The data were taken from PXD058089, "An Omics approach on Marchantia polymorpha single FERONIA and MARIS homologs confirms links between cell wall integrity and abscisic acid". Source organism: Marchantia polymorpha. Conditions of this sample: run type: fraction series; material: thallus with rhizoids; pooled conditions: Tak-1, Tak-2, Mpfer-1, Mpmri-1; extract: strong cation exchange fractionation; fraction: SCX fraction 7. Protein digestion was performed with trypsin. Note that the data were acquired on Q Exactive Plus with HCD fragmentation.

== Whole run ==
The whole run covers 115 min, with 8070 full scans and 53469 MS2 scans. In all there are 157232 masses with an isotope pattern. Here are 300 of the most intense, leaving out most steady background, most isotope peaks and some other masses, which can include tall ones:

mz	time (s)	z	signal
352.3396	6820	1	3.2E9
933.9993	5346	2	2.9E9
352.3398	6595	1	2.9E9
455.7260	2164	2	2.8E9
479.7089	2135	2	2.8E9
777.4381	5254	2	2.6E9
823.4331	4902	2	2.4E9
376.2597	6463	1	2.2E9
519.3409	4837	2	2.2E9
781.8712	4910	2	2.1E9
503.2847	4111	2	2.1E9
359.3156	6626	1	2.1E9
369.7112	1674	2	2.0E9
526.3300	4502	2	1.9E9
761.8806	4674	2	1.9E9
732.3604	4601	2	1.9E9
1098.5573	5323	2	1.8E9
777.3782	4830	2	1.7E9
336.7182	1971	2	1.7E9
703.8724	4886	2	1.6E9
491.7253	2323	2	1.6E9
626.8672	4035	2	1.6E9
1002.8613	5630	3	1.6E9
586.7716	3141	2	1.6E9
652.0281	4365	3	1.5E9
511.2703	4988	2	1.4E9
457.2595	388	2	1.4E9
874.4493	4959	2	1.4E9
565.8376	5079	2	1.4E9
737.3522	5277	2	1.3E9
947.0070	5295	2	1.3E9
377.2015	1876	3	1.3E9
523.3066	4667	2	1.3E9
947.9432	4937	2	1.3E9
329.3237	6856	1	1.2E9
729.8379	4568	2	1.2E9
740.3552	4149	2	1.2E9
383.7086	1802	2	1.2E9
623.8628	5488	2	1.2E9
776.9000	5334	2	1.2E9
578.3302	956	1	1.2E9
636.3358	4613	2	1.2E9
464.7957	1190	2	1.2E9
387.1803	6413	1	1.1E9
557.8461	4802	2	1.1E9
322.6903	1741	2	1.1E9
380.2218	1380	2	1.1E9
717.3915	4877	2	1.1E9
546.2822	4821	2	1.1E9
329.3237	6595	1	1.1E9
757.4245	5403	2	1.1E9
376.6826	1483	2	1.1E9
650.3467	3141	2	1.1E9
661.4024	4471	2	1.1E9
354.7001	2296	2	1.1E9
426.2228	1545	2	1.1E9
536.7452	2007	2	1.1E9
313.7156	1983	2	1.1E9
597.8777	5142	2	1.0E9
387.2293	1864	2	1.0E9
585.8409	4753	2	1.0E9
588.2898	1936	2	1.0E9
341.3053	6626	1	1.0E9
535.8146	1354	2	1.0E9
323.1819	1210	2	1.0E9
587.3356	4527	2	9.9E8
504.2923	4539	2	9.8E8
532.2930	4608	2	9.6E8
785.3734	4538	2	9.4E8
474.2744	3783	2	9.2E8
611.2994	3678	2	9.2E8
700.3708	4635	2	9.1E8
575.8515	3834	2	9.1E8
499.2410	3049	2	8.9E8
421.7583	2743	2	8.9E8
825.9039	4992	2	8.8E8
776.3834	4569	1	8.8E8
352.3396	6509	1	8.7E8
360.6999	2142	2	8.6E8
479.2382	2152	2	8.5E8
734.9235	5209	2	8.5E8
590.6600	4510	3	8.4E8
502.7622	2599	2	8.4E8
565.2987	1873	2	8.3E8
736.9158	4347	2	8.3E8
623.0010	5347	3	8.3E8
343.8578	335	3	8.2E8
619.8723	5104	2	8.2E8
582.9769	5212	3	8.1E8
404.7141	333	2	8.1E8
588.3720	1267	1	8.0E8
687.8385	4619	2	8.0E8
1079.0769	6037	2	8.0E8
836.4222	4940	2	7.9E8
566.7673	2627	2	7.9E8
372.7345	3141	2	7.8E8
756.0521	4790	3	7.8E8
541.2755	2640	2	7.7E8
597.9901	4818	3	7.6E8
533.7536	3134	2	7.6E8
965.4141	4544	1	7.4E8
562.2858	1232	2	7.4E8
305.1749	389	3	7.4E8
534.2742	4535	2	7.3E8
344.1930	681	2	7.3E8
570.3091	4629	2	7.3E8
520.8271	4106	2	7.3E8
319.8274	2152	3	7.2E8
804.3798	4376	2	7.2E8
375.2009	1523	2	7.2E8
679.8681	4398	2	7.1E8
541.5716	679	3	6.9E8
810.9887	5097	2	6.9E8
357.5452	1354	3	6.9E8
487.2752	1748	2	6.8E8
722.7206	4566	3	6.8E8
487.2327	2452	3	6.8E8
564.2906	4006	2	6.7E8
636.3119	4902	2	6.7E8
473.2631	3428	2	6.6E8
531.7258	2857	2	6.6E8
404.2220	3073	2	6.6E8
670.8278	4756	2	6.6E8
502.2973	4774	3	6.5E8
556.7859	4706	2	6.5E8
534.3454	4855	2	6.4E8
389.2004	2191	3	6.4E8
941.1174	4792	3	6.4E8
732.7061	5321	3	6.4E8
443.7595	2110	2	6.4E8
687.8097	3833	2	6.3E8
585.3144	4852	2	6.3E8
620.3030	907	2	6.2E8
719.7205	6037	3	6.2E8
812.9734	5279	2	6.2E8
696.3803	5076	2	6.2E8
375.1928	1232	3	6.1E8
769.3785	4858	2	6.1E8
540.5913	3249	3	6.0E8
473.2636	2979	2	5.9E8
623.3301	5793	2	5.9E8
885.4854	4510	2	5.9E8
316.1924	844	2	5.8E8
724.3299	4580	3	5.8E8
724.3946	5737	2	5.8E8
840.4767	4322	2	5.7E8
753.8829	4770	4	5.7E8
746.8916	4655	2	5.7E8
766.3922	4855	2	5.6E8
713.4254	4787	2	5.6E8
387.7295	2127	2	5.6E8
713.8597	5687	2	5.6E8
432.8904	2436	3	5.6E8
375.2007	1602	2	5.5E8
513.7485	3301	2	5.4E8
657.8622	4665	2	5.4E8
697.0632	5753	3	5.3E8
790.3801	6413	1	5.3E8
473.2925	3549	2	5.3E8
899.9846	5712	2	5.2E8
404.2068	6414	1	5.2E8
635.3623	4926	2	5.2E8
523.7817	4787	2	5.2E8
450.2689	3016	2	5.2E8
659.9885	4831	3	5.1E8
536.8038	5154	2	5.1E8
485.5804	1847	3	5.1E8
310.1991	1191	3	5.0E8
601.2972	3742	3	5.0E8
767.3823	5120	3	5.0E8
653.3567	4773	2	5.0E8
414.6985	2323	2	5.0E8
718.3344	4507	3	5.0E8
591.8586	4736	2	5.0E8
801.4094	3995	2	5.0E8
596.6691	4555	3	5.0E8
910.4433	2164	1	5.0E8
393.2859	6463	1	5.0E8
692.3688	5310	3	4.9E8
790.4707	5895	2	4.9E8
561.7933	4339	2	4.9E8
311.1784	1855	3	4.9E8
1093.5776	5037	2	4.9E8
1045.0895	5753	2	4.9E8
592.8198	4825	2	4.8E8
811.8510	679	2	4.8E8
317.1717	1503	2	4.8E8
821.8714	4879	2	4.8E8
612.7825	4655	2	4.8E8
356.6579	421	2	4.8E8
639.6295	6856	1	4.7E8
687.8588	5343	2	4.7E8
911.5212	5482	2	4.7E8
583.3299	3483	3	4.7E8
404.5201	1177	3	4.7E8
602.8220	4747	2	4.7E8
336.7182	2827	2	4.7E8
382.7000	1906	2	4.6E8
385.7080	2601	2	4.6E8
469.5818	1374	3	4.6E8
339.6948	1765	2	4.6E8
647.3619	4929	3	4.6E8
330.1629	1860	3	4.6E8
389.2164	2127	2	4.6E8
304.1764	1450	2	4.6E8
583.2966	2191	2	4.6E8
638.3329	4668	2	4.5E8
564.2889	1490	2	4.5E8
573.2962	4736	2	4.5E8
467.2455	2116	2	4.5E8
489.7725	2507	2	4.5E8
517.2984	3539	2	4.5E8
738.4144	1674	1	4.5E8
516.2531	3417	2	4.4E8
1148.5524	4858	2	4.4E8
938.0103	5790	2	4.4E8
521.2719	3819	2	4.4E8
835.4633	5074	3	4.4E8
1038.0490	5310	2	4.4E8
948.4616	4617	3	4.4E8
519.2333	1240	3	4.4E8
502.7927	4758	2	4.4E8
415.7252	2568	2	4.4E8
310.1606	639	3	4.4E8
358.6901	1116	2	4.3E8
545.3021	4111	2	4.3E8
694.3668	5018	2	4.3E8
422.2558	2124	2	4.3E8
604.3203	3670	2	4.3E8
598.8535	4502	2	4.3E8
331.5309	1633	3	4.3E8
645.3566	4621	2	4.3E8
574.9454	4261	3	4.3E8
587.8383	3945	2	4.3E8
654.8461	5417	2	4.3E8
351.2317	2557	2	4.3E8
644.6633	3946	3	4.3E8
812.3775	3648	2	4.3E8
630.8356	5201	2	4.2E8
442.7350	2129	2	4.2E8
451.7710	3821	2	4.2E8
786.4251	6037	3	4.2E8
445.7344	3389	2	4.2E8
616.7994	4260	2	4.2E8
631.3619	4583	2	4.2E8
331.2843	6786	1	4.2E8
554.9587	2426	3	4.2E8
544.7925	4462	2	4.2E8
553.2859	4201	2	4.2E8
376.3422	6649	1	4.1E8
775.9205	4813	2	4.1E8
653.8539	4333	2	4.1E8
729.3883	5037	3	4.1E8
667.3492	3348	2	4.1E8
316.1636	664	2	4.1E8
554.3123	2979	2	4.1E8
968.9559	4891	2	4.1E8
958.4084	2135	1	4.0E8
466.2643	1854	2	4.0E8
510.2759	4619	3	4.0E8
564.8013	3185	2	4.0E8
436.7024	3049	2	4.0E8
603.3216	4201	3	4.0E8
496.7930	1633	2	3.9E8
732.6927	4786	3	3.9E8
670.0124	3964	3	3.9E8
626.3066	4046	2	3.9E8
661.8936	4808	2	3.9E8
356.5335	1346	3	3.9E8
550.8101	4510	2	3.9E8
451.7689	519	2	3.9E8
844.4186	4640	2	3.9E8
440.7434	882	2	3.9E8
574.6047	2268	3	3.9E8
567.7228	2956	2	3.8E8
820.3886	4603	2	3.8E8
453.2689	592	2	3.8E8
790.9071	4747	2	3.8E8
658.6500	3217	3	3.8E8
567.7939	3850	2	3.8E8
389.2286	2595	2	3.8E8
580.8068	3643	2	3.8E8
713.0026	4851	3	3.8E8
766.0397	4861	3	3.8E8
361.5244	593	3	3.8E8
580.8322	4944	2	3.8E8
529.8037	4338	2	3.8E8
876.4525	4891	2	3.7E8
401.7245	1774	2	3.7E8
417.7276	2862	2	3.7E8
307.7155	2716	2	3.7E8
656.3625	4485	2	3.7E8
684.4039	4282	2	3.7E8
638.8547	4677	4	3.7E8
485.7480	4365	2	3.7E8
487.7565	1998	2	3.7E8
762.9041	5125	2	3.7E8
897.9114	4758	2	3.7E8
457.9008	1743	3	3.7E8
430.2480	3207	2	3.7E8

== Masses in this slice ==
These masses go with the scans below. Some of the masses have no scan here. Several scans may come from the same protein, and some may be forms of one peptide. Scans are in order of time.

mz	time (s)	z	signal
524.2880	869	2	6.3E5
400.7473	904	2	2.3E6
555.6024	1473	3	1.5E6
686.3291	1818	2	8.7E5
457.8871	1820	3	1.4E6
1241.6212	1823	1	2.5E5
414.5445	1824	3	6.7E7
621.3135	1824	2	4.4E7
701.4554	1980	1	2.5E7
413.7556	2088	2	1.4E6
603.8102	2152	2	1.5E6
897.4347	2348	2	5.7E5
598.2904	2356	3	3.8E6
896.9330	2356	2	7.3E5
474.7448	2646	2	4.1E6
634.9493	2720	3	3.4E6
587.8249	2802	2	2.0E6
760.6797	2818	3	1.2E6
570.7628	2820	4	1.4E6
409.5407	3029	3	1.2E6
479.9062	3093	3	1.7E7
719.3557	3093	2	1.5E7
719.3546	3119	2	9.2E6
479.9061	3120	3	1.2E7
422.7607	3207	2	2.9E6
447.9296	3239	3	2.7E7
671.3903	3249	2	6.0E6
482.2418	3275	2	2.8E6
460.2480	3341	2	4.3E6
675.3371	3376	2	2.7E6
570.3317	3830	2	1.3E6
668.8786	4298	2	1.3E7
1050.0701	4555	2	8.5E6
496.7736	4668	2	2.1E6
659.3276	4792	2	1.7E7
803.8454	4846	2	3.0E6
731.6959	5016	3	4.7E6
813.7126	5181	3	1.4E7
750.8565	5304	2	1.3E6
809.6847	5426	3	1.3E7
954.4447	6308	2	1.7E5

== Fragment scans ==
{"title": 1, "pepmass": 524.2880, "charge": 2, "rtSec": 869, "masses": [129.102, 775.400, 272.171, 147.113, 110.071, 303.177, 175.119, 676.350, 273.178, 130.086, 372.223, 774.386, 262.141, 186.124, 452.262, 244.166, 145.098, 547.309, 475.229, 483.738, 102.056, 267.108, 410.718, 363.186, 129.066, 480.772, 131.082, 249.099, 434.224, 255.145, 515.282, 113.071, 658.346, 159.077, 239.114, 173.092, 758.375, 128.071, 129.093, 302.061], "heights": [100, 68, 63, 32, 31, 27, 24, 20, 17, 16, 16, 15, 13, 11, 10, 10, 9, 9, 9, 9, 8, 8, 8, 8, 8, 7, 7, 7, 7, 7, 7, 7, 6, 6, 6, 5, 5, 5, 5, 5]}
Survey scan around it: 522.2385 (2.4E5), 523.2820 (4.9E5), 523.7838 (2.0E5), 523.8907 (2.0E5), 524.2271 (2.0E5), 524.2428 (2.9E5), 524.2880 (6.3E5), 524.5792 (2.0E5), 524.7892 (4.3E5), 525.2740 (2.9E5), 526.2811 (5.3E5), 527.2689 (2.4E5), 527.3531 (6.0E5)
Explained peaks: 129.102: y(1)-H2O, 147.113: y(1), 676.350: y(6), 130.086: y(1)-NH3, 372.223: b(4), 262.141: y(2), 452.262: y(8)++, 547.309: y(5), 102.056: immonium E, 363.186: y(3), 480.772: y(9)++, 434.224: y(4), 255.145: b(3)-H2O, 515.282: precursor-H2O++, 658.346: y(6)-H2O
Sequence: SGKVELATDK [very strong, 99%]

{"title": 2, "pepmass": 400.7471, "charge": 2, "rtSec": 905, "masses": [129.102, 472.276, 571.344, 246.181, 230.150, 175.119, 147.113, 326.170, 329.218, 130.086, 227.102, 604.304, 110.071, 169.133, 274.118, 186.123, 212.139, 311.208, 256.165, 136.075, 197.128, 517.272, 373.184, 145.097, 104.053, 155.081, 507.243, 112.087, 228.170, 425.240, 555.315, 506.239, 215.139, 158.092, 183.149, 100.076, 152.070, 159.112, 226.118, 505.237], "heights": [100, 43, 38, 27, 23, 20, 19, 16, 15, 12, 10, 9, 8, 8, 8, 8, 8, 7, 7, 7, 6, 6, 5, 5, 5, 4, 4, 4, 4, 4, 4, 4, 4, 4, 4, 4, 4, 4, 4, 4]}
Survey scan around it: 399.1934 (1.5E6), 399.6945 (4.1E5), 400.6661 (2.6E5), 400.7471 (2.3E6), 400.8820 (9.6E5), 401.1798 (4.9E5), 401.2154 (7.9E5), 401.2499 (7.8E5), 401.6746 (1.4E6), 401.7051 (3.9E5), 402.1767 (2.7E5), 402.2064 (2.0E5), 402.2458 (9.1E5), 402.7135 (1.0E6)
Explained peaks: 129.102: y(1)-H2O, 472.276: y(4), 571.344: y(5), 246.181: y(2), 230.150: b(2), 147.113: y(1), 326.170: int(VPE), 329.218: b(3), 130.086: y(1)-NH3, 227.102: int(PE), 169.133: int(VP-CO), 212.139: b(2)-H2O, 311.208: b(3)-H2O, 197.128: int(VP), 228.170: y(2)-H2O, 425.240: int(VPEV), 555.315: b(5)
Sequence: TKVPEVK [very strong, 99%]

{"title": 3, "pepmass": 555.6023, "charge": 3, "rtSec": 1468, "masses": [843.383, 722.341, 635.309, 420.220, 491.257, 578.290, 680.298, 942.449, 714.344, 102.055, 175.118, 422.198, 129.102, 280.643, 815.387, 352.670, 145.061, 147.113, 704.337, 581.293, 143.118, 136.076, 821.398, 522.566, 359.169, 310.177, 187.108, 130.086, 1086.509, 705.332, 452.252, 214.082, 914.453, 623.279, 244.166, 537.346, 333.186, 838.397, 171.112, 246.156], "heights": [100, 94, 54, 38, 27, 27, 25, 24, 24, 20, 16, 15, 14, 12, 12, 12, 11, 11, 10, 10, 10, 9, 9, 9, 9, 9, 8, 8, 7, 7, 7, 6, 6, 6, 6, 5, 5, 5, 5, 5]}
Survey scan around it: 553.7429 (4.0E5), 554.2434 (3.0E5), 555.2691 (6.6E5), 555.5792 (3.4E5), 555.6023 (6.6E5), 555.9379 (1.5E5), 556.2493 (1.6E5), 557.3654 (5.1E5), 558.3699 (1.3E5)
Explained peaks: 843.383: b(7), 722.341: y(8), 635.309: y(7), 420.220: y(4), 491.257: y(5), 578.290: y(6), 942.449: b(8), 714.344: b(6), 102.055: immonium E, 175.118: y(1), 422.198: b(7)++, 280.643: y(6)-H2O++, 815.387: a(7), 352.670: y(8)-H2O++, 145.061: int(SG), 704.337: y(8)-H2O, 143.118: a(2), 821.398: y(9), 187.108: int(VS), 1086.509: b(10), 914.453: a(8), 333.186: y(3), 171.112: b(2), 246.156: y(2)
Sequence: AVREEEEVSGSASSAR selected as M+1 [very strong, 99%]

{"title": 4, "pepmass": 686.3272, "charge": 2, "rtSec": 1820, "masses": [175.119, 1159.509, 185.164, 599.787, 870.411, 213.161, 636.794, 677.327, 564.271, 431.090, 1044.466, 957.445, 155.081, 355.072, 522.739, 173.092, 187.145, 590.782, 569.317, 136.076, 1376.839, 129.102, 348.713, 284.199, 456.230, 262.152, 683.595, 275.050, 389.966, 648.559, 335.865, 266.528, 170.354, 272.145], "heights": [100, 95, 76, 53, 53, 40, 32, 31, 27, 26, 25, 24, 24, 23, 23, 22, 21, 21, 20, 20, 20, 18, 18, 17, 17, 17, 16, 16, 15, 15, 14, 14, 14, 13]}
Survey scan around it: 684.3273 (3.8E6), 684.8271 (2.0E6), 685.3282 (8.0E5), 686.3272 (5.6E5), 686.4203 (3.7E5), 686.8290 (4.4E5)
Explained peaks: 175.119: y(1), 1159.509: y(11), 185.164: a(2), 870.411: y(8), 213.161: b(2), 636.794: y(12)++, 677.327: precursor-H2O++, 1044.466: y(10), 957.445: y(9), 522.739: y(10)++, 569.317: y(5), 456.230: y(4), 262.152: y(2)
Sequence: VLDSSGDELGHSR [very strong, 99%]

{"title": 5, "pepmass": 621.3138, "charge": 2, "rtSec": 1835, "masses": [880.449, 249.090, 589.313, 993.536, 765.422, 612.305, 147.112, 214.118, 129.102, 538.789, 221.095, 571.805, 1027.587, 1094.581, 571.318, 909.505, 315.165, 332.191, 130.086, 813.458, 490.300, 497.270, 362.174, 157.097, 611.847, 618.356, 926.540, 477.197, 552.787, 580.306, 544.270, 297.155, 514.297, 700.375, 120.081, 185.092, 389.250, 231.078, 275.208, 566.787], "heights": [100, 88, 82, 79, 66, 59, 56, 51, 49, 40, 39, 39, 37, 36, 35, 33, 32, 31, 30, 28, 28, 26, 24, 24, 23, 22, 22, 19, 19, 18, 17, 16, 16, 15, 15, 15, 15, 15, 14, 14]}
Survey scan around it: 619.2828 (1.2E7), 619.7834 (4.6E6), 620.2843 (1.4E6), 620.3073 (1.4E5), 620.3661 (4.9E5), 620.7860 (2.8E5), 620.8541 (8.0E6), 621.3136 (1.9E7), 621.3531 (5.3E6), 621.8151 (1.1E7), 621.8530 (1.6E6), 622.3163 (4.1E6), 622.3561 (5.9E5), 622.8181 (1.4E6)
Explained peaks: 880.449: y(7), 249.090: b(2), 589.313: precursor-CH4SO++, 993.536: y(8), 765.422: y(6), 612.305: precursor-H2O++, 147.112: y(1), 129.102: y(1)-H2O, 538.789: y(9)-H2O++, 221.095: a(2), 1094.581: y(9), 130.086: y(1)-NH3, 490.300: y(4), 497.270: y(8)++, 362.174: b(3), 618.356: y(5), 477.197: b(4), 120.081: immonium F, 185.092: b(2)-CH4SO, 389.250: y(3), 231.078: b(2)-H2O, 275.208: y(2)
Sequence: M[Oxidation]TLDFQTNKK [very strong, 99%]
Further peaks fit a co-eluting peptide: VNTLIRPDGQK, charge 2, m/z 620.85; its peaks: 214.118: b(2), 315.165: b(3), 332.191: y(3), 544.270: y(5), 700.375: y(6), 813.458: y(7), 926.540: y(8), 1027.587: y(9)

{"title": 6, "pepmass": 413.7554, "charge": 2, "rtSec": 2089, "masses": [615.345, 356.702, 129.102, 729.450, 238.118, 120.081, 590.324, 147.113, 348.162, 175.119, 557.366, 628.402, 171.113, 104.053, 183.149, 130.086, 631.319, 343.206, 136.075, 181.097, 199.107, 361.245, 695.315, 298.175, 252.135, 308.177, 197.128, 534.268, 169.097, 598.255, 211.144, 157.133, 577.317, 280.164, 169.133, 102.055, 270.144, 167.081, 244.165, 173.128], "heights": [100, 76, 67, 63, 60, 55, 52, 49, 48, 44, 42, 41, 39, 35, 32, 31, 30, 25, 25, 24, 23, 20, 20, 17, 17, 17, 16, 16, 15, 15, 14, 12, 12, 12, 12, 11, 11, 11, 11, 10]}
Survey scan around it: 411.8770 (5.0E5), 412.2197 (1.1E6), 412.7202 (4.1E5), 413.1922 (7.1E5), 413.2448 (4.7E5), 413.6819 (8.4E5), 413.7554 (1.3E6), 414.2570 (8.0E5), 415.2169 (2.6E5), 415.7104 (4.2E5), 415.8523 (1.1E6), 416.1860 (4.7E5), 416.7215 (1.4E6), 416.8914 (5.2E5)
Explained peaks: 129.102: y(1)-H2O, 729.450: y(7), 147.113: y(1), 557.366: y(5), 628.402: y(6), 171.113: a(2), 130.086: y(1)-NH3, 181.097: b(2)-H2O, 199.107: b(2), 361.245: y(3), 298.175: int(PVT), 252.135: b(3)-H2O, 280.164: int(PVT-H2O), 270.144: b(3)
Sequence: PTAPVTIK [strong, 85%]

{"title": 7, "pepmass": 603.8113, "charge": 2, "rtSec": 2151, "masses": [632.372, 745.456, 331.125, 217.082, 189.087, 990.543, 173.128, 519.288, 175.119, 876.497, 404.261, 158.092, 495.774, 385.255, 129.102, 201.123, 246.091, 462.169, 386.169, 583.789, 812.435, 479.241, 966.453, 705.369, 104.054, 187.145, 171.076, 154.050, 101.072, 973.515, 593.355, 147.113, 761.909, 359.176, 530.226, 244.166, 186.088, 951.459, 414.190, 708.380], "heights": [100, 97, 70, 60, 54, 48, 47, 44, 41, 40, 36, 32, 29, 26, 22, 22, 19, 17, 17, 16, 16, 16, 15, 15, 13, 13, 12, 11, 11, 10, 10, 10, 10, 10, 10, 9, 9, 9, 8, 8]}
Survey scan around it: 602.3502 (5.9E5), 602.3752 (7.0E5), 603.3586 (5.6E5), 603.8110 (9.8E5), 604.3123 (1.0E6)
Explained peaks: 632.372: y(5), 745.456: y(6), 331.125: b(3), 217.082: b(2), 189.087: a(2), 990.543: y(8), 519.288: y(4), 175.119: y(1), 876.497: y(7), 404.261: y(3), 158.092: y(1)-NH3, 495.774: y(8)++, 246.091: int(NM), 462.169: b(4), 104.054: immonium M, 973.515: y(8)-NH3, 359.176: int(NML)
Sequence: SENMLLDTKR [very strong, 99%]

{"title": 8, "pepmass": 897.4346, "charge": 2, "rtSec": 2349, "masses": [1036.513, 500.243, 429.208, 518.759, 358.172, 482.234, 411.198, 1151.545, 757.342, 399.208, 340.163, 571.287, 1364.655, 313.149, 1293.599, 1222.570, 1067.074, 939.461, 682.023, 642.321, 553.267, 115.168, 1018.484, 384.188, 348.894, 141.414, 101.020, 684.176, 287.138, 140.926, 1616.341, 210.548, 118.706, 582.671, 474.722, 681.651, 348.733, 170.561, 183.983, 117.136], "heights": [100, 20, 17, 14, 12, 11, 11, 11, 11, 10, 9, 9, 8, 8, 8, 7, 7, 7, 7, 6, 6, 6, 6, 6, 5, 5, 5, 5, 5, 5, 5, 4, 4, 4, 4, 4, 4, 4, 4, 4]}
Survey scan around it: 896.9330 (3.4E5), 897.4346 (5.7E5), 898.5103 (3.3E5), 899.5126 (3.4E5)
Explained peaks: 1036.513: y(10), 500.243: b(7), 429.208: b(6), 518.759: y(10)++, 358.172: b(5), 482.234: b(7)-H2O, 411.198: b(6)-H2O, 1151.545: y(11), 757.342: b(10), 399.208: y(3), 340.163: b(5)-H2O, 571.287: b(8), 1364.655: y(14), 313.149: int(PGSA), 1293.599: y(13), 1222.570: y(12), 939.461: y(9), 642.321: b(9), 553.267: b(8)-H2O, 287.138: b(4)
Sequence: ASGAAAAAADPPGSALDHSR selected as M+1 [strong, 90%]

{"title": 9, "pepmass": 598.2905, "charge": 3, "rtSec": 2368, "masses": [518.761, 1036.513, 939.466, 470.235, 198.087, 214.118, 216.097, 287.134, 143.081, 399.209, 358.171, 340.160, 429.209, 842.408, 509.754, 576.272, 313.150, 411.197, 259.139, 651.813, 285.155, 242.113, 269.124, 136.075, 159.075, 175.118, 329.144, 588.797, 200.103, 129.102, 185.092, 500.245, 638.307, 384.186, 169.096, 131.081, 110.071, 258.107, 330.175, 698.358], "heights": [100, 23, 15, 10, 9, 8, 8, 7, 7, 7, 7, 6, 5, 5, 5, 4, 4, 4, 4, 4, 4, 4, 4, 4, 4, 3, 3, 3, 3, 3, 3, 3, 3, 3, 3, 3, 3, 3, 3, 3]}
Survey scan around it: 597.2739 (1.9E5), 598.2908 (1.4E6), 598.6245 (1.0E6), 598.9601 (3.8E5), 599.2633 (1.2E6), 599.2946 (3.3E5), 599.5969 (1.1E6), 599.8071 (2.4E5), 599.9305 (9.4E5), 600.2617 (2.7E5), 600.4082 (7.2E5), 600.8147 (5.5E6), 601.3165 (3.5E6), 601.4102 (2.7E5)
Explained peaks: 518.761: y(10)++, 1036.513: y(10), 939.466: y(9), 470.235: y(9)++, 198.087: b(3)-H2O, 214.118: int(AAA), 216.097: b(3), 287.134: b(4), 143.081: int(AA), 399.209: y(3), 358.171: b(5), 340.160: b(5)-H2O, 429.209: b(6), 842.408: y(8), 509.754: y(10)-H2O++, 576.272: y(11)++, 313.150: int(PGSA), 411.197: b(6)-H2O, 259.139: a(4), 285.155: int(AAAA), 242.113: int(PGS), 269.124: b(4)-H2O, 159.075: b(2), 175.118: y(1), 329.144: int(AAAD), 200.103: int(GAA), 500.245: b(7), 638.307: y(13)-H2O++, 131.081: a(2), 110.071: immonium H, 258.107: int(AAD), 330.175: a(5), 698.358: y(6)
Sequence: ASGAAAAAADPPGSALDHSR [very strong, 99%]

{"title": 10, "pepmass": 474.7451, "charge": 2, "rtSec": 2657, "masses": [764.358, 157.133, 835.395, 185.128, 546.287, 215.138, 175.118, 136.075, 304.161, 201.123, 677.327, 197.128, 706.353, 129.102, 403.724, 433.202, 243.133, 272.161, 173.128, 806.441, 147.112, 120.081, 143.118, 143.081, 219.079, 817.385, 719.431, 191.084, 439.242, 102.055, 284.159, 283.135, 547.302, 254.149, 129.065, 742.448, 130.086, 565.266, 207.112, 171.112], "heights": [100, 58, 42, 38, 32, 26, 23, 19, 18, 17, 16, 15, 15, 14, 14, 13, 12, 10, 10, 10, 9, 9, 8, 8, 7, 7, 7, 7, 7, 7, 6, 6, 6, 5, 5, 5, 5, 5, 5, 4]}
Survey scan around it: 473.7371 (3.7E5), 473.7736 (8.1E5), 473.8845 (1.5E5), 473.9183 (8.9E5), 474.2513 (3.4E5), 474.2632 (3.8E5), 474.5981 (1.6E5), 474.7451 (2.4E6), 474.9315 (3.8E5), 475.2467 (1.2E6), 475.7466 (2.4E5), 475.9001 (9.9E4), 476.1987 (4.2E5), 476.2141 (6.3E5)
Explained peaks: 764.358: y(6), 157.133: a(2), 835.395: y(7), 185.128: b(2), 546.287: y(4), 215.138: int(LE-CO), 175.118: y(1), 304.161: y(2), 677.327: y(5), 433.202: y(3), 243.133: int(LE), 272.161: b(3), 219.079: int(SM), 817.385: y(7)-H2O, 191.084: int(SM-CO), 102.055: immonium E, 254.149: b(3)-H2O
Sequence: LASMLEER [very strong, 99%]

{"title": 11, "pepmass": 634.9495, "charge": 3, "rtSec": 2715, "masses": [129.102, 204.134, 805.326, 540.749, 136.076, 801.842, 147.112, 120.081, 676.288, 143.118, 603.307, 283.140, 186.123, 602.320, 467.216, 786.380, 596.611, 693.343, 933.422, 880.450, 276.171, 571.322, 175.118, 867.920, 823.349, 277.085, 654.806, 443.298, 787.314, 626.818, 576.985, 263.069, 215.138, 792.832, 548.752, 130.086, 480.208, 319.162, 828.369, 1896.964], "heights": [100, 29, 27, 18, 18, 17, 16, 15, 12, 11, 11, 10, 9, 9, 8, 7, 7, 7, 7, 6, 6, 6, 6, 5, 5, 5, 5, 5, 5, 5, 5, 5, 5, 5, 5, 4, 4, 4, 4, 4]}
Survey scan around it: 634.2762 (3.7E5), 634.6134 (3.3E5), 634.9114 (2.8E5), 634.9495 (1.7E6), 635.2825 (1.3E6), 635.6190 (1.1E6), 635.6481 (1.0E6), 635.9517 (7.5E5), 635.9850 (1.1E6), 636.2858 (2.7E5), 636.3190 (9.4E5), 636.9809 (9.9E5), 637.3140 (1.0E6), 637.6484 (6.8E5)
Explained peaks: -
Sequence: unassigned

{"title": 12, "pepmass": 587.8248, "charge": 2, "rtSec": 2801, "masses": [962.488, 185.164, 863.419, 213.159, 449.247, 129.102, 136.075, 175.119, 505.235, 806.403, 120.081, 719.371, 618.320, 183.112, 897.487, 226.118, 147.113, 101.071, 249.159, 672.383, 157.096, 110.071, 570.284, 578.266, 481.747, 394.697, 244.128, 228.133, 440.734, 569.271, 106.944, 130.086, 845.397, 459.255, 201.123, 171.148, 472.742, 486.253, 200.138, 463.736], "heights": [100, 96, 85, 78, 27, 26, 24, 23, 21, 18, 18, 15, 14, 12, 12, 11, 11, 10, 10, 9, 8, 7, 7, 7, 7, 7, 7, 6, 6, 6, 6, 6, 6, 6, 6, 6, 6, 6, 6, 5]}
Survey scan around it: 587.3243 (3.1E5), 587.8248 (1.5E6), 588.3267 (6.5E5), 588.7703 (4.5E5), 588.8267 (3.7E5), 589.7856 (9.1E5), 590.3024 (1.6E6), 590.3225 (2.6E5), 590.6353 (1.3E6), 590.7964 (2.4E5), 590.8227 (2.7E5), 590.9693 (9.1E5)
Explained peaks: 962.488: y(9), 185.164: a(2), 863.419: y(8), 213.159: b(2), 129.102: int(VG-CO), 175.119: y(1), 505.235: y(4), 806.403: y(7), 719.371: y(6), 618.320: y(5), 183.112: int(LS-H2O), 226.118: int(VGS-H2O), 157.096: int(VG), 481.747: y(9)++, 394.697: y(7)-H2O++, 244.128: int(VGS), 201.123: int(LS), 472.742: y(9)-H2O++
Sequence: LVVGSTLSNER [very strong, 99%]

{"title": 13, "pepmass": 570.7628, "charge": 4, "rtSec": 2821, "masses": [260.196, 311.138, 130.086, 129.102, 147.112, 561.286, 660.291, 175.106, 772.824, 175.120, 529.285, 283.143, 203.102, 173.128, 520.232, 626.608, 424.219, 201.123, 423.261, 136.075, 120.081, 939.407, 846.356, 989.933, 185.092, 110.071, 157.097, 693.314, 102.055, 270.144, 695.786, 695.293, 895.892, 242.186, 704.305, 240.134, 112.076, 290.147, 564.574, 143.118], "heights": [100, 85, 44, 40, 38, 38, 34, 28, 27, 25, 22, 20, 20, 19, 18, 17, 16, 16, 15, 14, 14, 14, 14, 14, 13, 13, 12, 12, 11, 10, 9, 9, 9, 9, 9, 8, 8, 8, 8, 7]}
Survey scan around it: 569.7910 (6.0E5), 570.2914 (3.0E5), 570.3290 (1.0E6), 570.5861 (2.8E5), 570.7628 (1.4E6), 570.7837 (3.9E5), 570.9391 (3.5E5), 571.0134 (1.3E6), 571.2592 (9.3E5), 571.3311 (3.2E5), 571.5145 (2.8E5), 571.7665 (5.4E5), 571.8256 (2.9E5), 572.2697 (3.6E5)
Explained peaks: 660.291: y(16)+++, 175.106: a(2), 772.824: y(12)++, 175.120: y(1), 203.102: b(2), 520.232: y(4), 626.608: y(15)+++, 120.081: immonium F, 939.407: y(15)++, 846.356: y(13)++, 989.933: y(16)++, 185.092: b(2)-H2O, 110.071: immonium H, 693.314: y(17)+++, 102.055: immonium E, 695.786: y(11)-NH3++, 695.293: y(11)-H2O++, 895.892: y(14)++, 290.147: y(2), 564.574: y(13)+++
Sequence: TTVTSVFHQEDEEEKTEDR [very strong, 99%]

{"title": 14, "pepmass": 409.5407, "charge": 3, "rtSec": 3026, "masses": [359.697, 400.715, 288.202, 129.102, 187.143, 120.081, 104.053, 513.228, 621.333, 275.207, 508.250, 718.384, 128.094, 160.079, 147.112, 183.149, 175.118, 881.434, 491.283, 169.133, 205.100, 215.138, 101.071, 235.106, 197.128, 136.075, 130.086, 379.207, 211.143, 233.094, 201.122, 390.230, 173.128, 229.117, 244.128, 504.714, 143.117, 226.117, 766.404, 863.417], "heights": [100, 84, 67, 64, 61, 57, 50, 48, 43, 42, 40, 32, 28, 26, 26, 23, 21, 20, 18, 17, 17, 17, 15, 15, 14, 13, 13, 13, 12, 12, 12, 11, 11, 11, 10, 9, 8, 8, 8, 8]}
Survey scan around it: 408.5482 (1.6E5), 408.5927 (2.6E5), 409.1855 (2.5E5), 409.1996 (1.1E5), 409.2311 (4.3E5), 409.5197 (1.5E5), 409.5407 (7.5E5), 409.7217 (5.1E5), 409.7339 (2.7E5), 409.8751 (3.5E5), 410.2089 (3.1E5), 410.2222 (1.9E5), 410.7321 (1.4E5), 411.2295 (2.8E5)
Explained peaks: 129.102: y(1)-H2O, 120.081: immonium F, 104.053: immonium M, 275.207: y(2), 147.112: y(1), 881.434: y(7), 491.283: y(4), 205.100: a(2), 101.071: immonium Q, 130.086: y(1)-NH3, 233.094: b(2), 390.230: y(3), 766.404: y(6), 863.417: y(7)-H2O
Sequence: MTLDFQTN[Deamidated]KK [very strong, 99%]

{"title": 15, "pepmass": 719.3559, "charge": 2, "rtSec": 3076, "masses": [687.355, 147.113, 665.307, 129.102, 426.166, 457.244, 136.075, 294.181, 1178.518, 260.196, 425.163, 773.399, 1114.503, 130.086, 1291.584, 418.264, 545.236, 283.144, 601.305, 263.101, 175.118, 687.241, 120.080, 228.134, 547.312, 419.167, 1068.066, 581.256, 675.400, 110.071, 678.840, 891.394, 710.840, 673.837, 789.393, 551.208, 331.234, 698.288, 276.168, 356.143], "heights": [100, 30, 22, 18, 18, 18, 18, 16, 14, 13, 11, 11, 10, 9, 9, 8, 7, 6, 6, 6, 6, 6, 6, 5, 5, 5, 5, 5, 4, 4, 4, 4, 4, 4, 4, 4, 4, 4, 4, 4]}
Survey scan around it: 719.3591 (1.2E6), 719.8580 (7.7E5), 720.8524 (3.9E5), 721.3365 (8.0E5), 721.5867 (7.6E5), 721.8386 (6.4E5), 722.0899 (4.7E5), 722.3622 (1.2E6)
Explained peaks: 687.355: precursor-CH4SO++, 147.113: y(1), 665.307: b(5), 129.102: y(1)-H2O, 1178.518: b(10), 260.196: y(2), 773.399: y(7), 130.086: y(1)-NH3, 1291.584: b(11), 418.264: y(4), 545.236: b(9)-H2O++, 601.305: b(5)-CH4SO, 120.080: immonium F, 547.312: y(5), 419.167: b(3), 581.256: b(10)-NH3++, 891.394: b(7), 710.840: precursor-NH3++, 331.234: y(3), 356.143: int(PEE)
Sequence: RM[Oxidation]DFVPEESAIK [very strong, 99%]

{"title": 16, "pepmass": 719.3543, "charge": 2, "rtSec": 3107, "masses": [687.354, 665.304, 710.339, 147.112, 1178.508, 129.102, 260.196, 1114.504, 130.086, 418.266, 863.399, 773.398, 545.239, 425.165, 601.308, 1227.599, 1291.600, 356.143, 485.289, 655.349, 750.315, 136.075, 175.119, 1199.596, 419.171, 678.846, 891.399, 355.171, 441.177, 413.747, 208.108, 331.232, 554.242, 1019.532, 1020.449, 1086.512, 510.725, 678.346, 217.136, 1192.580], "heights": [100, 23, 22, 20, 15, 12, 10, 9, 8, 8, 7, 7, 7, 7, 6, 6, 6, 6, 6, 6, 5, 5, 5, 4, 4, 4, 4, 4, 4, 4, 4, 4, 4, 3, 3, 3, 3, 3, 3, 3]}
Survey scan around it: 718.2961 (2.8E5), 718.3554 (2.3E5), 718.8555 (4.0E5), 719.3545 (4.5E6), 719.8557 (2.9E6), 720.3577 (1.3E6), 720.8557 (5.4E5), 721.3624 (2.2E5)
Same precursor as scan 15. The peaks in common include that scan's b(7), b(10), b(11), y(1), y(2), y(3), y(4) and y(7).
Explained peaks: 687.354: precursor-CH4SO++, 665.304: b(5), 710.339: precursor-H2O++, 147.112: y(1), 1178.508: b(10), 129.102: y(1)-H2O, 260.196: y(2), 130.086: y(1)-NH3, 418.266: y(4), 863.399: a(7), 773.398: y(7), 545.239: b(9)-H2O++, 601.308: b(5)-CH4SO, 1227.599: b(11)-CH4SO, 1291.600: b(11), 356.143: int(PEE), 419.171: b(3), 891.399: b(7), 355.171: b(3)-CH4SO, 331.232: y(3), 554.242: b(9)++, 1019.532: y(9), 1020.449: b(8), 510.725: b(8)++
Sequence: RM[Oxidation]DFVPEESAIK [very strong, 99%]

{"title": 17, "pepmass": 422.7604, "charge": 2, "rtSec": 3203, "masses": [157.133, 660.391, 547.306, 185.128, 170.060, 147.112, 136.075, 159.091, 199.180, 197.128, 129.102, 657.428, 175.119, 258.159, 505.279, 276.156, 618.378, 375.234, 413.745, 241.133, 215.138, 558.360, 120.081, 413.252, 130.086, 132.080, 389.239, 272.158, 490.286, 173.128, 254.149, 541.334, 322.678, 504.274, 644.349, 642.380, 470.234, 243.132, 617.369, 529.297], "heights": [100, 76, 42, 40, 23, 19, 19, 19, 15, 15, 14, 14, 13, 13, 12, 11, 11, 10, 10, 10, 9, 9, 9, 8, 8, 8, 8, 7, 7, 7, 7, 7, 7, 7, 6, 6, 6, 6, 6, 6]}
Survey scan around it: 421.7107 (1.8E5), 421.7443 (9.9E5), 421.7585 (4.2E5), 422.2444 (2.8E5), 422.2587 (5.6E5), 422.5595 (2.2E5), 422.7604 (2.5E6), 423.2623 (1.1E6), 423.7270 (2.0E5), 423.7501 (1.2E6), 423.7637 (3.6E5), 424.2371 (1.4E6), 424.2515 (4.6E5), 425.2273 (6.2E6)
Explained peaks: 157.133: a(2), 660.391: y(6), 547.306: y(5), 185.128: b(2), 147.112: y(1), 129.102: y(1)-H2O, 276.156: y(2), 215.138: int(IE-CO), 130.086: y(1)-NH3, 389.239: y(3), 272.158: int(ISA), 254.149: int(ISA-H2O), 642.380: y(6)-H2O, 243.132: int(IE), 529.297: y(5)-H2O
Sequence: AIISAIEK [weak, 45%] or ALLSALEK [weak, 45%]

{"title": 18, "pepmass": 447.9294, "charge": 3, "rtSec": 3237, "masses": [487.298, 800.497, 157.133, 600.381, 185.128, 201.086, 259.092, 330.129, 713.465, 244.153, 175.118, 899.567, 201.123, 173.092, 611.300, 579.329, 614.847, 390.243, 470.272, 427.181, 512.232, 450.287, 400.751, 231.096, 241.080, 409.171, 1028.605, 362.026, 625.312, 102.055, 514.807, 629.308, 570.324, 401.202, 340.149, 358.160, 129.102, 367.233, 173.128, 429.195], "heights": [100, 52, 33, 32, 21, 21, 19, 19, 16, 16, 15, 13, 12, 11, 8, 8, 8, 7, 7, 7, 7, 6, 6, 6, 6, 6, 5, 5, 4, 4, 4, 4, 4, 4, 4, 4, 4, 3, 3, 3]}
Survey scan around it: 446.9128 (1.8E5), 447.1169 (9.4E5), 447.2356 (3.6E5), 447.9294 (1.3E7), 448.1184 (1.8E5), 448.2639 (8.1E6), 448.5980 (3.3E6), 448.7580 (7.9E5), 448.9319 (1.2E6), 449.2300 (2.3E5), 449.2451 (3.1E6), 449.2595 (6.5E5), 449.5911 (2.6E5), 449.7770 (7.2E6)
Explained peaks: 487.298: y(4), 800.497: y(7), 157.133: a(2), 600.381: y(5), 185.128: b(2), 201.086: int(AE), 259.092: int(EE), 330.129: int(AEE), 713.465: y(6), 244.153: y(4)++, 175.118: y(1), 899.567: y(8), 201.123: int(SI), 173.092: int(AE-CO), 611.300: b(6)-H2O, 579.329: y(10)++, 614.847: y(11)++, 390.243: y(3), 470.272: y(4)-NH3, 450.287: y(8)++, 400.751: y(7)++, 231.096: int(EE-CO), 241.080: int(EE-H2O), 1028.605: y(9), 102.055: immonium E, 514.807: y(9)++, 629.308: b(6), 570.324: y(10)-H2O++, 340.149: int(EEV-H2O), 358.160: int(EEV), 173.128: int(SI-CO), 429.195: int(AEEV)
Sequence: IAEEVSIIPSKR [very strong, 99%]

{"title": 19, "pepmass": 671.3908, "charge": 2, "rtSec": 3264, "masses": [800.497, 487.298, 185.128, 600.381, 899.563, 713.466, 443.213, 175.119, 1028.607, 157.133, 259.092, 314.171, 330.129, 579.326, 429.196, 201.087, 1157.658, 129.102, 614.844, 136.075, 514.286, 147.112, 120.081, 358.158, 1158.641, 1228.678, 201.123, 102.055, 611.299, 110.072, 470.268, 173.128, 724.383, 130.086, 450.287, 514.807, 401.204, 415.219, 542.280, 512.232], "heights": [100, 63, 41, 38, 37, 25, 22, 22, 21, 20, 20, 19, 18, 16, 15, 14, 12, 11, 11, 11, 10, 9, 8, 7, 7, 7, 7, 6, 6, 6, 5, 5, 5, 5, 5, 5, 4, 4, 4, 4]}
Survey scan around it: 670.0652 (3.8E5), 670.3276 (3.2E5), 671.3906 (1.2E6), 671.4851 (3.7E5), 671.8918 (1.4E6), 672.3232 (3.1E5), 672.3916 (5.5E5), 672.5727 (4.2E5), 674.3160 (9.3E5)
Same neutral mass as scan 18, in a different charge state and at about the same time. Shared peaks include that scan's y(6), y(7), y(8), y(8)++, y(9), y(9)++, y(10)++ and y(11)++.
Explained peaks: 800.497: y(7), 487.298: y(4), 185.128: b(2), 600.381: y(5), 899.563: y(8), 713.466: y(6), 443.213: b(4), 175.119: y(1), 1028.607: y(9), 157.133: a(2), 259.092: int(EE), 314.171: b(3), 330.129: int(AEE), 579.326: y(10)++, 429.196: int(AEEV), 201.087: int(AE), 1157.658: y(10), 614.844: y(11)++, 514.286: a(5), 358.158: int(EEV), 1228.678: y(11), 201.123: int(SI), 102.055: immonium E, 611.299: b(6)-H2O, 470.268: y(4)-NH3, 173.128: int(SI-CO), 724.383: b(7)-H2O, 450.287: y(8)++, 514.807: y(9)++, 415.219: a(4), 542.280: b(5)
Sequence: IAEEVSIIPSKR [very strong, 99%]

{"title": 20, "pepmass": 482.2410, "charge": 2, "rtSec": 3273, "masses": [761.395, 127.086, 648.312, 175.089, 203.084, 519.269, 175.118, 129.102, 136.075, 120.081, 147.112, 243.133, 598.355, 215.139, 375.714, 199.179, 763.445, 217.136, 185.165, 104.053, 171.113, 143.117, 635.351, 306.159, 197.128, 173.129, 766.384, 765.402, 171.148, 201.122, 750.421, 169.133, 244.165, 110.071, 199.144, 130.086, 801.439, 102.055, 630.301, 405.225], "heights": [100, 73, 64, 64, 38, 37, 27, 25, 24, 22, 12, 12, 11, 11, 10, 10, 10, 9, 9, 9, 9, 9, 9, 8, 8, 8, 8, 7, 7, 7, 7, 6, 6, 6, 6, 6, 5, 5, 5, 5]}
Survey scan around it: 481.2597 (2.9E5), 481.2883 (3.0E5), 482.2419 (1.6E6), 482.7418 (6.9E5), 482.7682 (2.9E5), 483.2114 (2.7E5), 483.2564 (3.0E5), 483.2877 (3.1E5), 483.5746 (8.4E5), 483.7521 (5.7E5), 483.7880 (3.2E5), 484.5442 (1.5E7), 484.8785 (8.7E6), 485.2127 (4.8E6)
Explained peaks: 761.395: y(6), 648.312: y(5), 175.089: a(2), 203.084: b(2), 519.269: y(4), 175.118: y(1), 243.133: int(LE), 215.139: int(LE-CO), 104.053: immonium M, 306.159: y(2), 102.055: immonium E, 630.301: y(5)-H2O, 405.225: y(3)
Sequence: AMLENVMR [very strong, 99%]

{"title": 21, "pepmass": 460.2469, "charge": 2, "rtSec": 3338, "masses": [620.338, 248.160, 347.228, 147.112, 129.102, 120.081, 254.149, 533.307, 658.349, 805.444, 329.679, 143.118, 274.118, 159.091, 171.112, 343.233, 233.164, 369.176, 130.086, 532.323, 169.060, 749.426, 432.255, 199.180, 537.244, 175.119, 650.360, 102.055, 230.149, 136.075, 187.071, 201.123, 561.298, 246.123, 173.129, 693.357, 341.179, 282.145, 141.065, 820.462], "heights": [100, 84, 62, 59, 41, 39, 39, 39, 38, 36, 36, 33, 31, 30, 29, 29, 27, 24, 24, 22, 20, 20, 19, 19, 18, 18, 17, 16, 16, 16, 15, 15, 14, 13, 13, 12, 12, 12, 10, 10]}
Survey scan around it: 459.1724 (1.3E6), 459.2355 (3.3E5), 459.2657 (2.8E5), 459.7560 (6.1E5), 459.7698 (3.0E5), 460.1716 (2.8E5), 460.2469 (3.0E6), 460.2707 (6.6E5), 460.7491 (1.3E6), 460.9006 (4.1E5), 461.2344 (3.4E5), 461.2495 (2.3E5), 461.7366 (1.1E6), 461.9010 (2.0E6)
Explained peaks: 620.338: y(5), 248.160: y(2), 347.228: y(3), 147.112: y(1), 129.102: y(1)-H2O, 533.307: y(4), 143.118: int(GI-CO), 274.118: int(SW), 159.091: immonium W, 171.112: int(GI), 369.176: b(4)-H2O, 130.086: y(1)-NH3, 169.060: b(2)-H2O, 102.055: a(1), 230.149: y(2)-H2O, 187.071: b(2), 201.123: int(IS), 246.123: int(SW-CO), 173.129: int(IS-CO), 282.145: b(3)-H2O
Sequence: EGISWVTK [very strong, 99%]

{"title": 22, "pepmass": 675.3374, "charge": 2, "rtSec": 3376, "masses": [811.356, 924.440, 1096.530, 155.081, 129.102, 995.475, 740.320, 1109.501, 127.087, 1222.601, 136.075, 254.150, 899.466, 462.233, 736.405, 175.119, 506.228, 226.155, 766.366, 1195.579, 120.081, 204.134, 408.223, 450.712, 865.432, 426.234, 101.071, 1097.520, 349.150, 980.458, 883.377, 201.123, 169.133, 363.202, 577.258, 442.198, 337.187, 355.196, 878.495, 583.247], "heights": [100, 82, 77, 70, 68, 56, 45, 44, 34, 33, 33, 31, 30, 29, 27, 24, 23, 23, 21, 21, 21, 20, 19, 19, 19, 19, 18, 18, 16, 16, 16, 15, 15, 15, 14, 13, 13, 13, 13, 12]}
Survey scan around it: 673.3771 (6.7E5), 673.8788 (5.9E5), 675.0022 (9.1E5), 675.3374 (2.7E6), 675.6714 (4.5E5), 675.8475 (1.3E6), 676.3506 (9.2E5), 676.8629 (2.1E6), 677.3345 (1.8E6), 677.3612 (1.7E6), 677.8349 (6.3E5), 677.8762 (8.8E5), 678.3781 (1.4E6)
Explained peaks: 811.356: y(7), 924.440: y(8), 1096.530: y(10), 155.081: b(2), 995.475: y(9), 740.320: y(6), 127.087: a(2), 136.075: immonium Y, 254.150: b(3), 462.233: y(4), 175.119: y(1), 226.155: a(3), 408.223: b(5)-H2O, 426.234: b(5), 201.123: int(VT), 577.258: y(5), 337.187: b(4)-H2O, 355.196: b(4)
Sequence: GPVTAIAYDTEGR [very strong, 99%]

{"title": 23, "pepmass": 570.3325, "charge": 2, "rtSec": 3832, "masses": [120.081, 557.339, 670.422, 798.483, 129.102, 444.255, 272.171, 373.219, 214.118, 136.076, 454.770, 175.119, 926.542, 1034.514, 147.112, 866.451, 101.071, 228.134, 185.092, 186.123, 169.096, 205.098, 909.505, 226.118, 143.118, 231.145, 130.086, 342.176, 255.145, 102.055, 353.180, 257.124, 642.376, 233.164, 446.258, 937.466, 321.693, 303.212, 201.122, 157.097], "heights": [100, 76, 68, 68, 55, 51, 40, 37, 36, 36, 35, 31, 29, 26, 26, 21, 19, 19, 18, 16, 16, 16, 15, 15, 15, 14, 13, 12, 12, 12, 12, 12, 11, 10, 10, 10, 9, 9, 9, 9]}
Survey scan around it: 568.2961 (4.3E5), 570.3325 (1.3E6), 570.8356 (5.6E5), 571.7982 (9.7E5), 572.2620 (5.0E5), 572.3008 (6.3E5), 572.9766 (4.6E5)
Explained peaks: 557.339: y(5), 670.422: y(6), 798.483: y(7), 129.102: int(GV-CO), 444.255: y(4), 272.171: y(2), 373.219: y(3), 214.118: b(3), 454.770: y(8)-H2O++, 175.119: y(1), 926.542: y(8), 101.071: immonium Q, 228.134: int(VQ), 186.123: a(3), 909.505: y(8)-NH3, 342.176: b(4), 255.145: y(2)-NH3, 257.124: int(QQ), 157.097: int(GV)
Sequence: GGVQQLLATPR [very strong, 99%]

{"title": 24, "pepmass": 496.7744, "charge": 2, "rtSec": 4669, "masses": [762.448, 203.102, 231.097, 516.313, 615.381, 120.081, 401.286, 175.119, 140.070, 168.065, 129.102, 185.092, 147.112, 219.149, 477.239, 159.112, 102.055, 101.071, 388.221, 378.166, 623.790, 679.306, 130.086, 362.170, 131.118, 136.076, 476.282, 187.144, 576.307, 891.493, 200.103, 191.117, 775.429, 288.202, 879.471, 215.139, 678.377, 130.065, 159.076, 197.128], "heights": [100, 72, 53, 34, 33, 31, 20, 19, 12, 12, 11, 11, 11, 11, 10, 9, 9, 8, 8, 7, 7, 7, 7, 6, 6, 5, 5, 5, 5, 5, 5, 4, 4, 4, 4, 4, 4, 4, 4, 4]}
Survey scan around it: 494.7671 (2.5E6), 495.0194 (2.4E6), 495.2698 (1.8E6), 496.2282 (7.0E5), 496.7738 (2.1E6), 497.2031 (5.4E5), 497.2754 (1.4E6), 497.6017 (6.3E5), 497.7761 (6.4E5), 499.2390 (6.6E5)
Explained peaks: 762.448: y(6), 203.102: a(2), 231.097: b(2), 516.313: y(4), 615.381: y(5), 120.081: immonium F, 401.286: y(3), 175.119: y(1), 102.055: immonium E, 378.166: b(3), 362.170: int(FVD), 891.493: y(7), 288.202: y(2)
Sequence: TEFVDLIR [very strong, 99%]

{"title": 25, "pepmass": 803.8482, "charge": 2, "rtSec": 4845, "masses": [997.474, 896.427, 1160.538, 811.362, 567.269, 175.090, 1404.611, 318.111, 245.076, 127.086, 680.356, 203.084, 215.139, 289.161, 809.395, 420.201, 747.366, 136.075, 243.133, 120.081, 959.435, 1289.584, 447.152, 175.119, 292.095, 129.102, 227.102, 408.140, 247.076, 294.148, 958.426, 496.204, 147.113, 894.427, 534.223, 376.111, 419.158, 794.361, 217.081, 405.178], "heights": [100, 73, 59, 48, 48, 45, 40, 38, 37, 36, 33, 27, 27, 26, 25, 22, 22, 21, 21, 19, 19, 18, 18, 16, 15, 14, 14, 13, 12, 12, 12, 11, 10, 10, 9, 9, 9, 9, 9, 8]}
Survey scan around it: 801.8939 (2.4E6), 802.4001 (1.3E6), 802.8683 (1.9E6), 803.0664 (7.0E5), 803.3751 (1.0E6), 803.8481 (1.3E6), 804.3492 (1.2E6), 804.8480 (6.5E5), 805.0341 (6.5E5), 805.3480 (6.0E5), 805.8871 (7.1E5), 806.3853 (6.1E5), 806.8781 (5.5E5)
Explained peaks: 997.474: y(9), 896.427: y(8), 1160.538: y(10), 567.269: y(5), 175.090: a(2), 1404.611: y(12), 318.111: b(3), 245.076: int(DE), 680.356: y(6), 203.084: b(2), 215.139: int(EI-CO), 289.161: y(3), 809.395: y(7), 420.201: y(4), 136.075: immonium Y, 243.133: int(EI), 120.081: immonium F, 1289.584: y(11), 447.152: b(4), 175.119: y(1), 408.140: int(DEY), 247.076: int(MD), 419.158: a(4), 217.081: int(SE)
Sequence: AMDEYTSEIFMGGR [very strong, 99%]

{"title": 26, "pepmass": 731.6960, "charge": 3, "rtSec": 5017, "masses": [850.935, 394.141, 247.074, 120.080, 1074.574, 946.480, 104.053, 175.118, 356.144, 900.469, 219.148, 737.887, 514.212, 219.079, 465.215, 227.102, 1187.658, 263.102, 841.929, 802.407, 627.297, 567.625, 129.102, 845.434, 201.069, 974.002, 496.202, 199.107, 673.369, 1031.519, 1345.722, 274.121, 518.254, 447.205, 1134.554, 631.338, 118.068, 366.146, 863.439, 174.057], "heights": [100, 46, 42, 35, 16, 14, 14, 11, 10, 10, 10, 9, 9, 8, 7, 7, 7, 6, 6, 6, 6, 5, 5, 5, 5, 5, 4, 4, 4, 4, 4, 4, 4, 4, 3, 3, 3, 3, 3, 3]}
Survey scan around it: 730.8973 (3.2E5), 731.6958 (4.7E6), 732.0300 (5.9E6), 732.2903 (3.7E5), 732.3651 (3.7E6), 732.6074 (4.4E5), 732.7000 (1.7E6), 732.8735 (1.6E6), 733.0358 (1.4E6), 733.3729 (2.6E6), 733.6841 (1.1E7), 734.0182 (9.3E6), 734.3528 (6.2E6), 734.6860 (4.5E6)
Explained peaks: 850.935: y(15)++, 394.141: b(3), 247.074: b(2), 120.080: immonium F, 1074.574: y(9), 946.480: y(8), 104.053: immonium M, 175.118: y(1), 356.144: int(PEE), 900.469: y(16)++, 737.887: y(13)++, 514.212: int(PEESA), 219.079: a(2), 227.102: int(PE), 1187.658: y(10), 263.102: int(DF), 841.929: y(15)-H2O++, 802.407: y(14)++, 627.297: int(PEESAI), 845.434: y(7), 974.002: y(17)++, 199.107: int(PE-CO), 673.369: y(12)++, 1031.519: y(18)++, 1345.722: y(12), 518.254: y(4), 631.338: y(5), 366.146: a(3)
Sequence: MDFVPEESAIKTDVIEVDR [very strong, 99%]

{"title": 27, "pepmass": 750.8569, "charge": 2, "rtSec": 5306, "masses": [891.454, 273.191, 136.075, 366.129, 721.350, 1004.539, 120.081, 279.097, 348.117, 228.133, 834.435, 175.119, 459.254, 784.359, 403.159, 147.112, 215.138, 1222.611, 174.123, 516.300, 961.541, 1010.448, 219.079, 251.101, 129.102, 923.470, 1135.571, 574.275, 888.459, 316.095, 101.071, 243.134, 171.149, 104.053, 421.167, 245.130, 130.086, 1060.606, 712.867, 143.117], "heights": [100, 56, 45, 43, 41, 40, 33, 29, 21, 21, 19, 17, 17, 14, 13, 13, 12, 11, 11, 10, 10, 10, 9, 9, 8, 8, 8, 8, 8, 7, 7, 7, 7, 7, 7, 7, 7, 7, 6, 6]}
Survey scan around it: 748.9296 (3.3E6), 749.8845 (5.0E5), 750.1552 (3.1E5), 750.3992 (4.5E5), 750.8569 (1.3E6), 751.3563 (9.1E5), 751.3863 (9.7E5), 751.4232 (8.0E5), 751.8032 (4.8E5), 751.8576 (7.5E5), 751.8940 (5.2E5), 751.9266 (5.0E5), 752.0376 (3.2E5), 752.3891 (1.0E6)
Explained peaks: -
Sequence: not identified

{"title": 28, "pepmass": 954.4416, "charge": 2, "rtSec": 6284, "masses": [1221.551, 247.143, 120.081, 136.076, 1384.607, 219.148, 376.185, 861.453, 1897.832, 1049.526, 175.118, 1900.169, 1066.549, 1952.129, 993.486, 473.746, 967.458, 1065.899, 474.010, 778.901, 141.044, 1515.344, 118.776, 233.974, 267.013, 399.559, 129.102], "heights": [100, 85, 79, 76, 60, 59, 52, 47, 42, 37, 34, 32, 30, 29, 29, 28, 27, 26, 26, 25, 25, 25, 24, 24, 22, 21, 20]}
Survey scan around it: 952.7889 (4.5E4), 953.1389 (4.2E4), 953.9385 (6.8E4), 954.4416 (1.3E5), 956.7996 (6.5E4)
Explained peaks: -
Sequence: unassigned

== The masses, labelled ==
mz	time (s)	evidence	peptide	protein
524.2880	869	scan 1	SGKVELATDK	LisH domain-containing protein (A0AAF6BVZ2)
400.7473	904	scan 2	TKVPEVK	RRM domain-containing protein (A0A176WNL9)
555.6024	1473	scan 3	AVREEEEVSGSASSAR selected as M+1	LisH domain-containing protein (A0AAF6BVZ2)
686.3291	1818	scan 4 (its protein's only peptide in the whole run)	VLDSSGDELGHSR	Sidoreflexin (A0A176VL06) (rests on one peptide)
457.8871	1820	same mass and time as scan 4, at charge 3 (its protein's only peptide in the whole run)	VLDSSGDELGHSR	Sidoreflexin (A0A176VL06) (rests on one peptide)
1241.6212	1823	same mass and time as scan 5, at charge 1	M[Oxidation]TLDFQTNKK	40S ribosomal protein S17 (A0A176WPF4)
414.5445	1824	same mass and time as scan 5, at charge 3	M[Oxidation]TLDFQTNKK	40S ribosomal protein S17 (A0A176WPF4)
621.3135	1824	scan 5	M[Oxidation]TLDFQTNKK	40S ribosomal protein S17 (A0A176WPF4)
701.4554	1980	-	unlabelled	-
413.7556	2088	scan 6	PTAPVTIK	-
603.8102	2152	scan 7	SENMLLDTKR	non-specific serine/threonine protein kinase (A0A176VZE2)
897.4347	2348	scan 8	ASGAAAAAADPPGSALDHSR selected as M+1	non-specific serine/threonine protein kinase (A0A176VZE2)
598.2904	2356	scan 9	ASGAAAAAADPPGSALDHSR	non-specific serine/threonine protein kinase (A0A176VZE2)
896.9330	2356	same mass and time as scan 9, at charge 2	ASGAAAAAADPPGSALDHSR	non-specific serine/threonine protein kinase (A0A176VZE2)
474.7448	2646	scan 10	LASMLEER	RRM domain-containing protein (A0A176WNL9)
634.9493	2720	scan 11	unlabelled	-
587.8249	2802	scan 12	LVVGSTLSNER	LisH domain-containing protein (A0AAF6BVZ2)
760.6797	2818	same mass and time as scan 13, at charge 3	TTVTSVFHQEDEEEKTEDR	RRM domain-containing protein (A0A176WNL9)
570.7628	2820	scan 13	TTVTSVFHQEDEEEKTEDR	RRM domain-containing protein (A0A176WNL9)
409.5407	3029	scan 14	MTLDFQTN[Deamidated]KK	40S ribosomal protein S17 (A0A176WPF4)
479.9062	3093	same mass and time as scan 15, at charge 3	RM[Oxidation]DFVPEESAIK	40S ribosomal protein S17 (A0A176WPF4)
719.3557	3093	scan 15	RM[Oxidation]DFVPEESAIK	40S ribosomal protein S17 (A0A176WPF4)
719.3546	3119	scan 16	RM[Oxidation]DFVPEESAIK	40S ribosomal protein S17 (A0A176WPF4)
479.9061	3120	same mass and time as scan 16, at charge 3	RM[Oxidation]DFVPEESAIK	40S ribosomal protein S17 (A0A176WPF4)
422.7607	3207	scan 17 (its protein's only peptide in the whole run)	AIISAIEK (I or L uncertain)	Uncharacterized protein (A0A176VXQ3) (rests on one peptide)
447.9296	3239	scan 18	IAEEVSIIPSKR	40S ribosomal protein S17 (A0A176WPF4)
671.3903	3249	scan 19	IAEEVSIIPSKR	40S ribosomal protein S17 (A0A176WPF4)
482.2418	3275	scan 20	AMLENVMR	inositol-3-phosphate synthase (A0AAF6BCM7)
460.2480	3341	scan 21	EGISWVTK	inositol-3-phosphate synthase (A0AAF6BCM7)
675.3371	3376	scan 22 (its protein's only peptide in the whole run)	GPVTAIAYDTEGR	BING4 C-terminal domain-containing protein (A0A176WDN7) (rests on one peptide)
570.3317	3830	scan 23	GGVQQLLATPR	LisH domain-containing protein (A0AAF6BVZ2)
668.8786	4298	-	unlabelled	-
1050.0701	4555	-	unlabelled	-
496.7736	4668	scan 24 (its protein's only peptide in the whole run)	TEFVDLIR	DNA-(apurinic or apyrimidinic site) endonuclease (A0A176WHP0) (rests on one peptide)
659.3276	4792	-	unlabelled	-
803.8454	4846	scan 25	AMDEYTSEIFMGGR	inositol-3-phosphate synthase (A0AAF6BCM7)
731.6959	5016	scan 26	MDFVPEESAIKTDVIEVDR	40S ribosomal protein S17 (A0A176WPF4)
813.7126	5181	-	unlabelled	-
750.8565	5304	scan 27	unlabelled	-
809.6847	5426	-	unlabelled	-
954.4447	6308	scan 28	unlabelled	-

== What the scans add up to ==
- Scans 1, 3, 12 and 23: 4 peptides of LisH domain-containing protein (Mp_7g04090, A0AAF6BVZ2). These scans cover residues 686-696, 946-956, 1047-1056 and 1327-1342 of its 2068 residues.
- Scans 2, 10 and 13: 3 peptides of RRM domain-containing protein (AXG93_1593s1700, A0A176WNL9). These scans cover residues 441-448, 779-797 and 924-930 of its 1045 residues.
- Scans 5, 14, 15, 16, 18, 19 and 26: 4 peptides of 40S ribosomal protein S17 (AXG93_700s1060, A0A176WPF4). These scans cover residues 24-45 and 81-100 of its 148 residues.
- Scans 7, 8 and 9: 2 peptides of non-specific serine/threonine protein kinase (AXG93_3444s1000, A0A176VZE2). These scans cover residues 220-239 and 443-452 of its 599 residues.
- Scans 20, 21 and 25: 3 peptides of inositol-3-phosphate synthase (Mp_4g22450, A0AAF6BCM7). These scans cover residues 201-208, 513-526 and 602-609 of its 625 residues.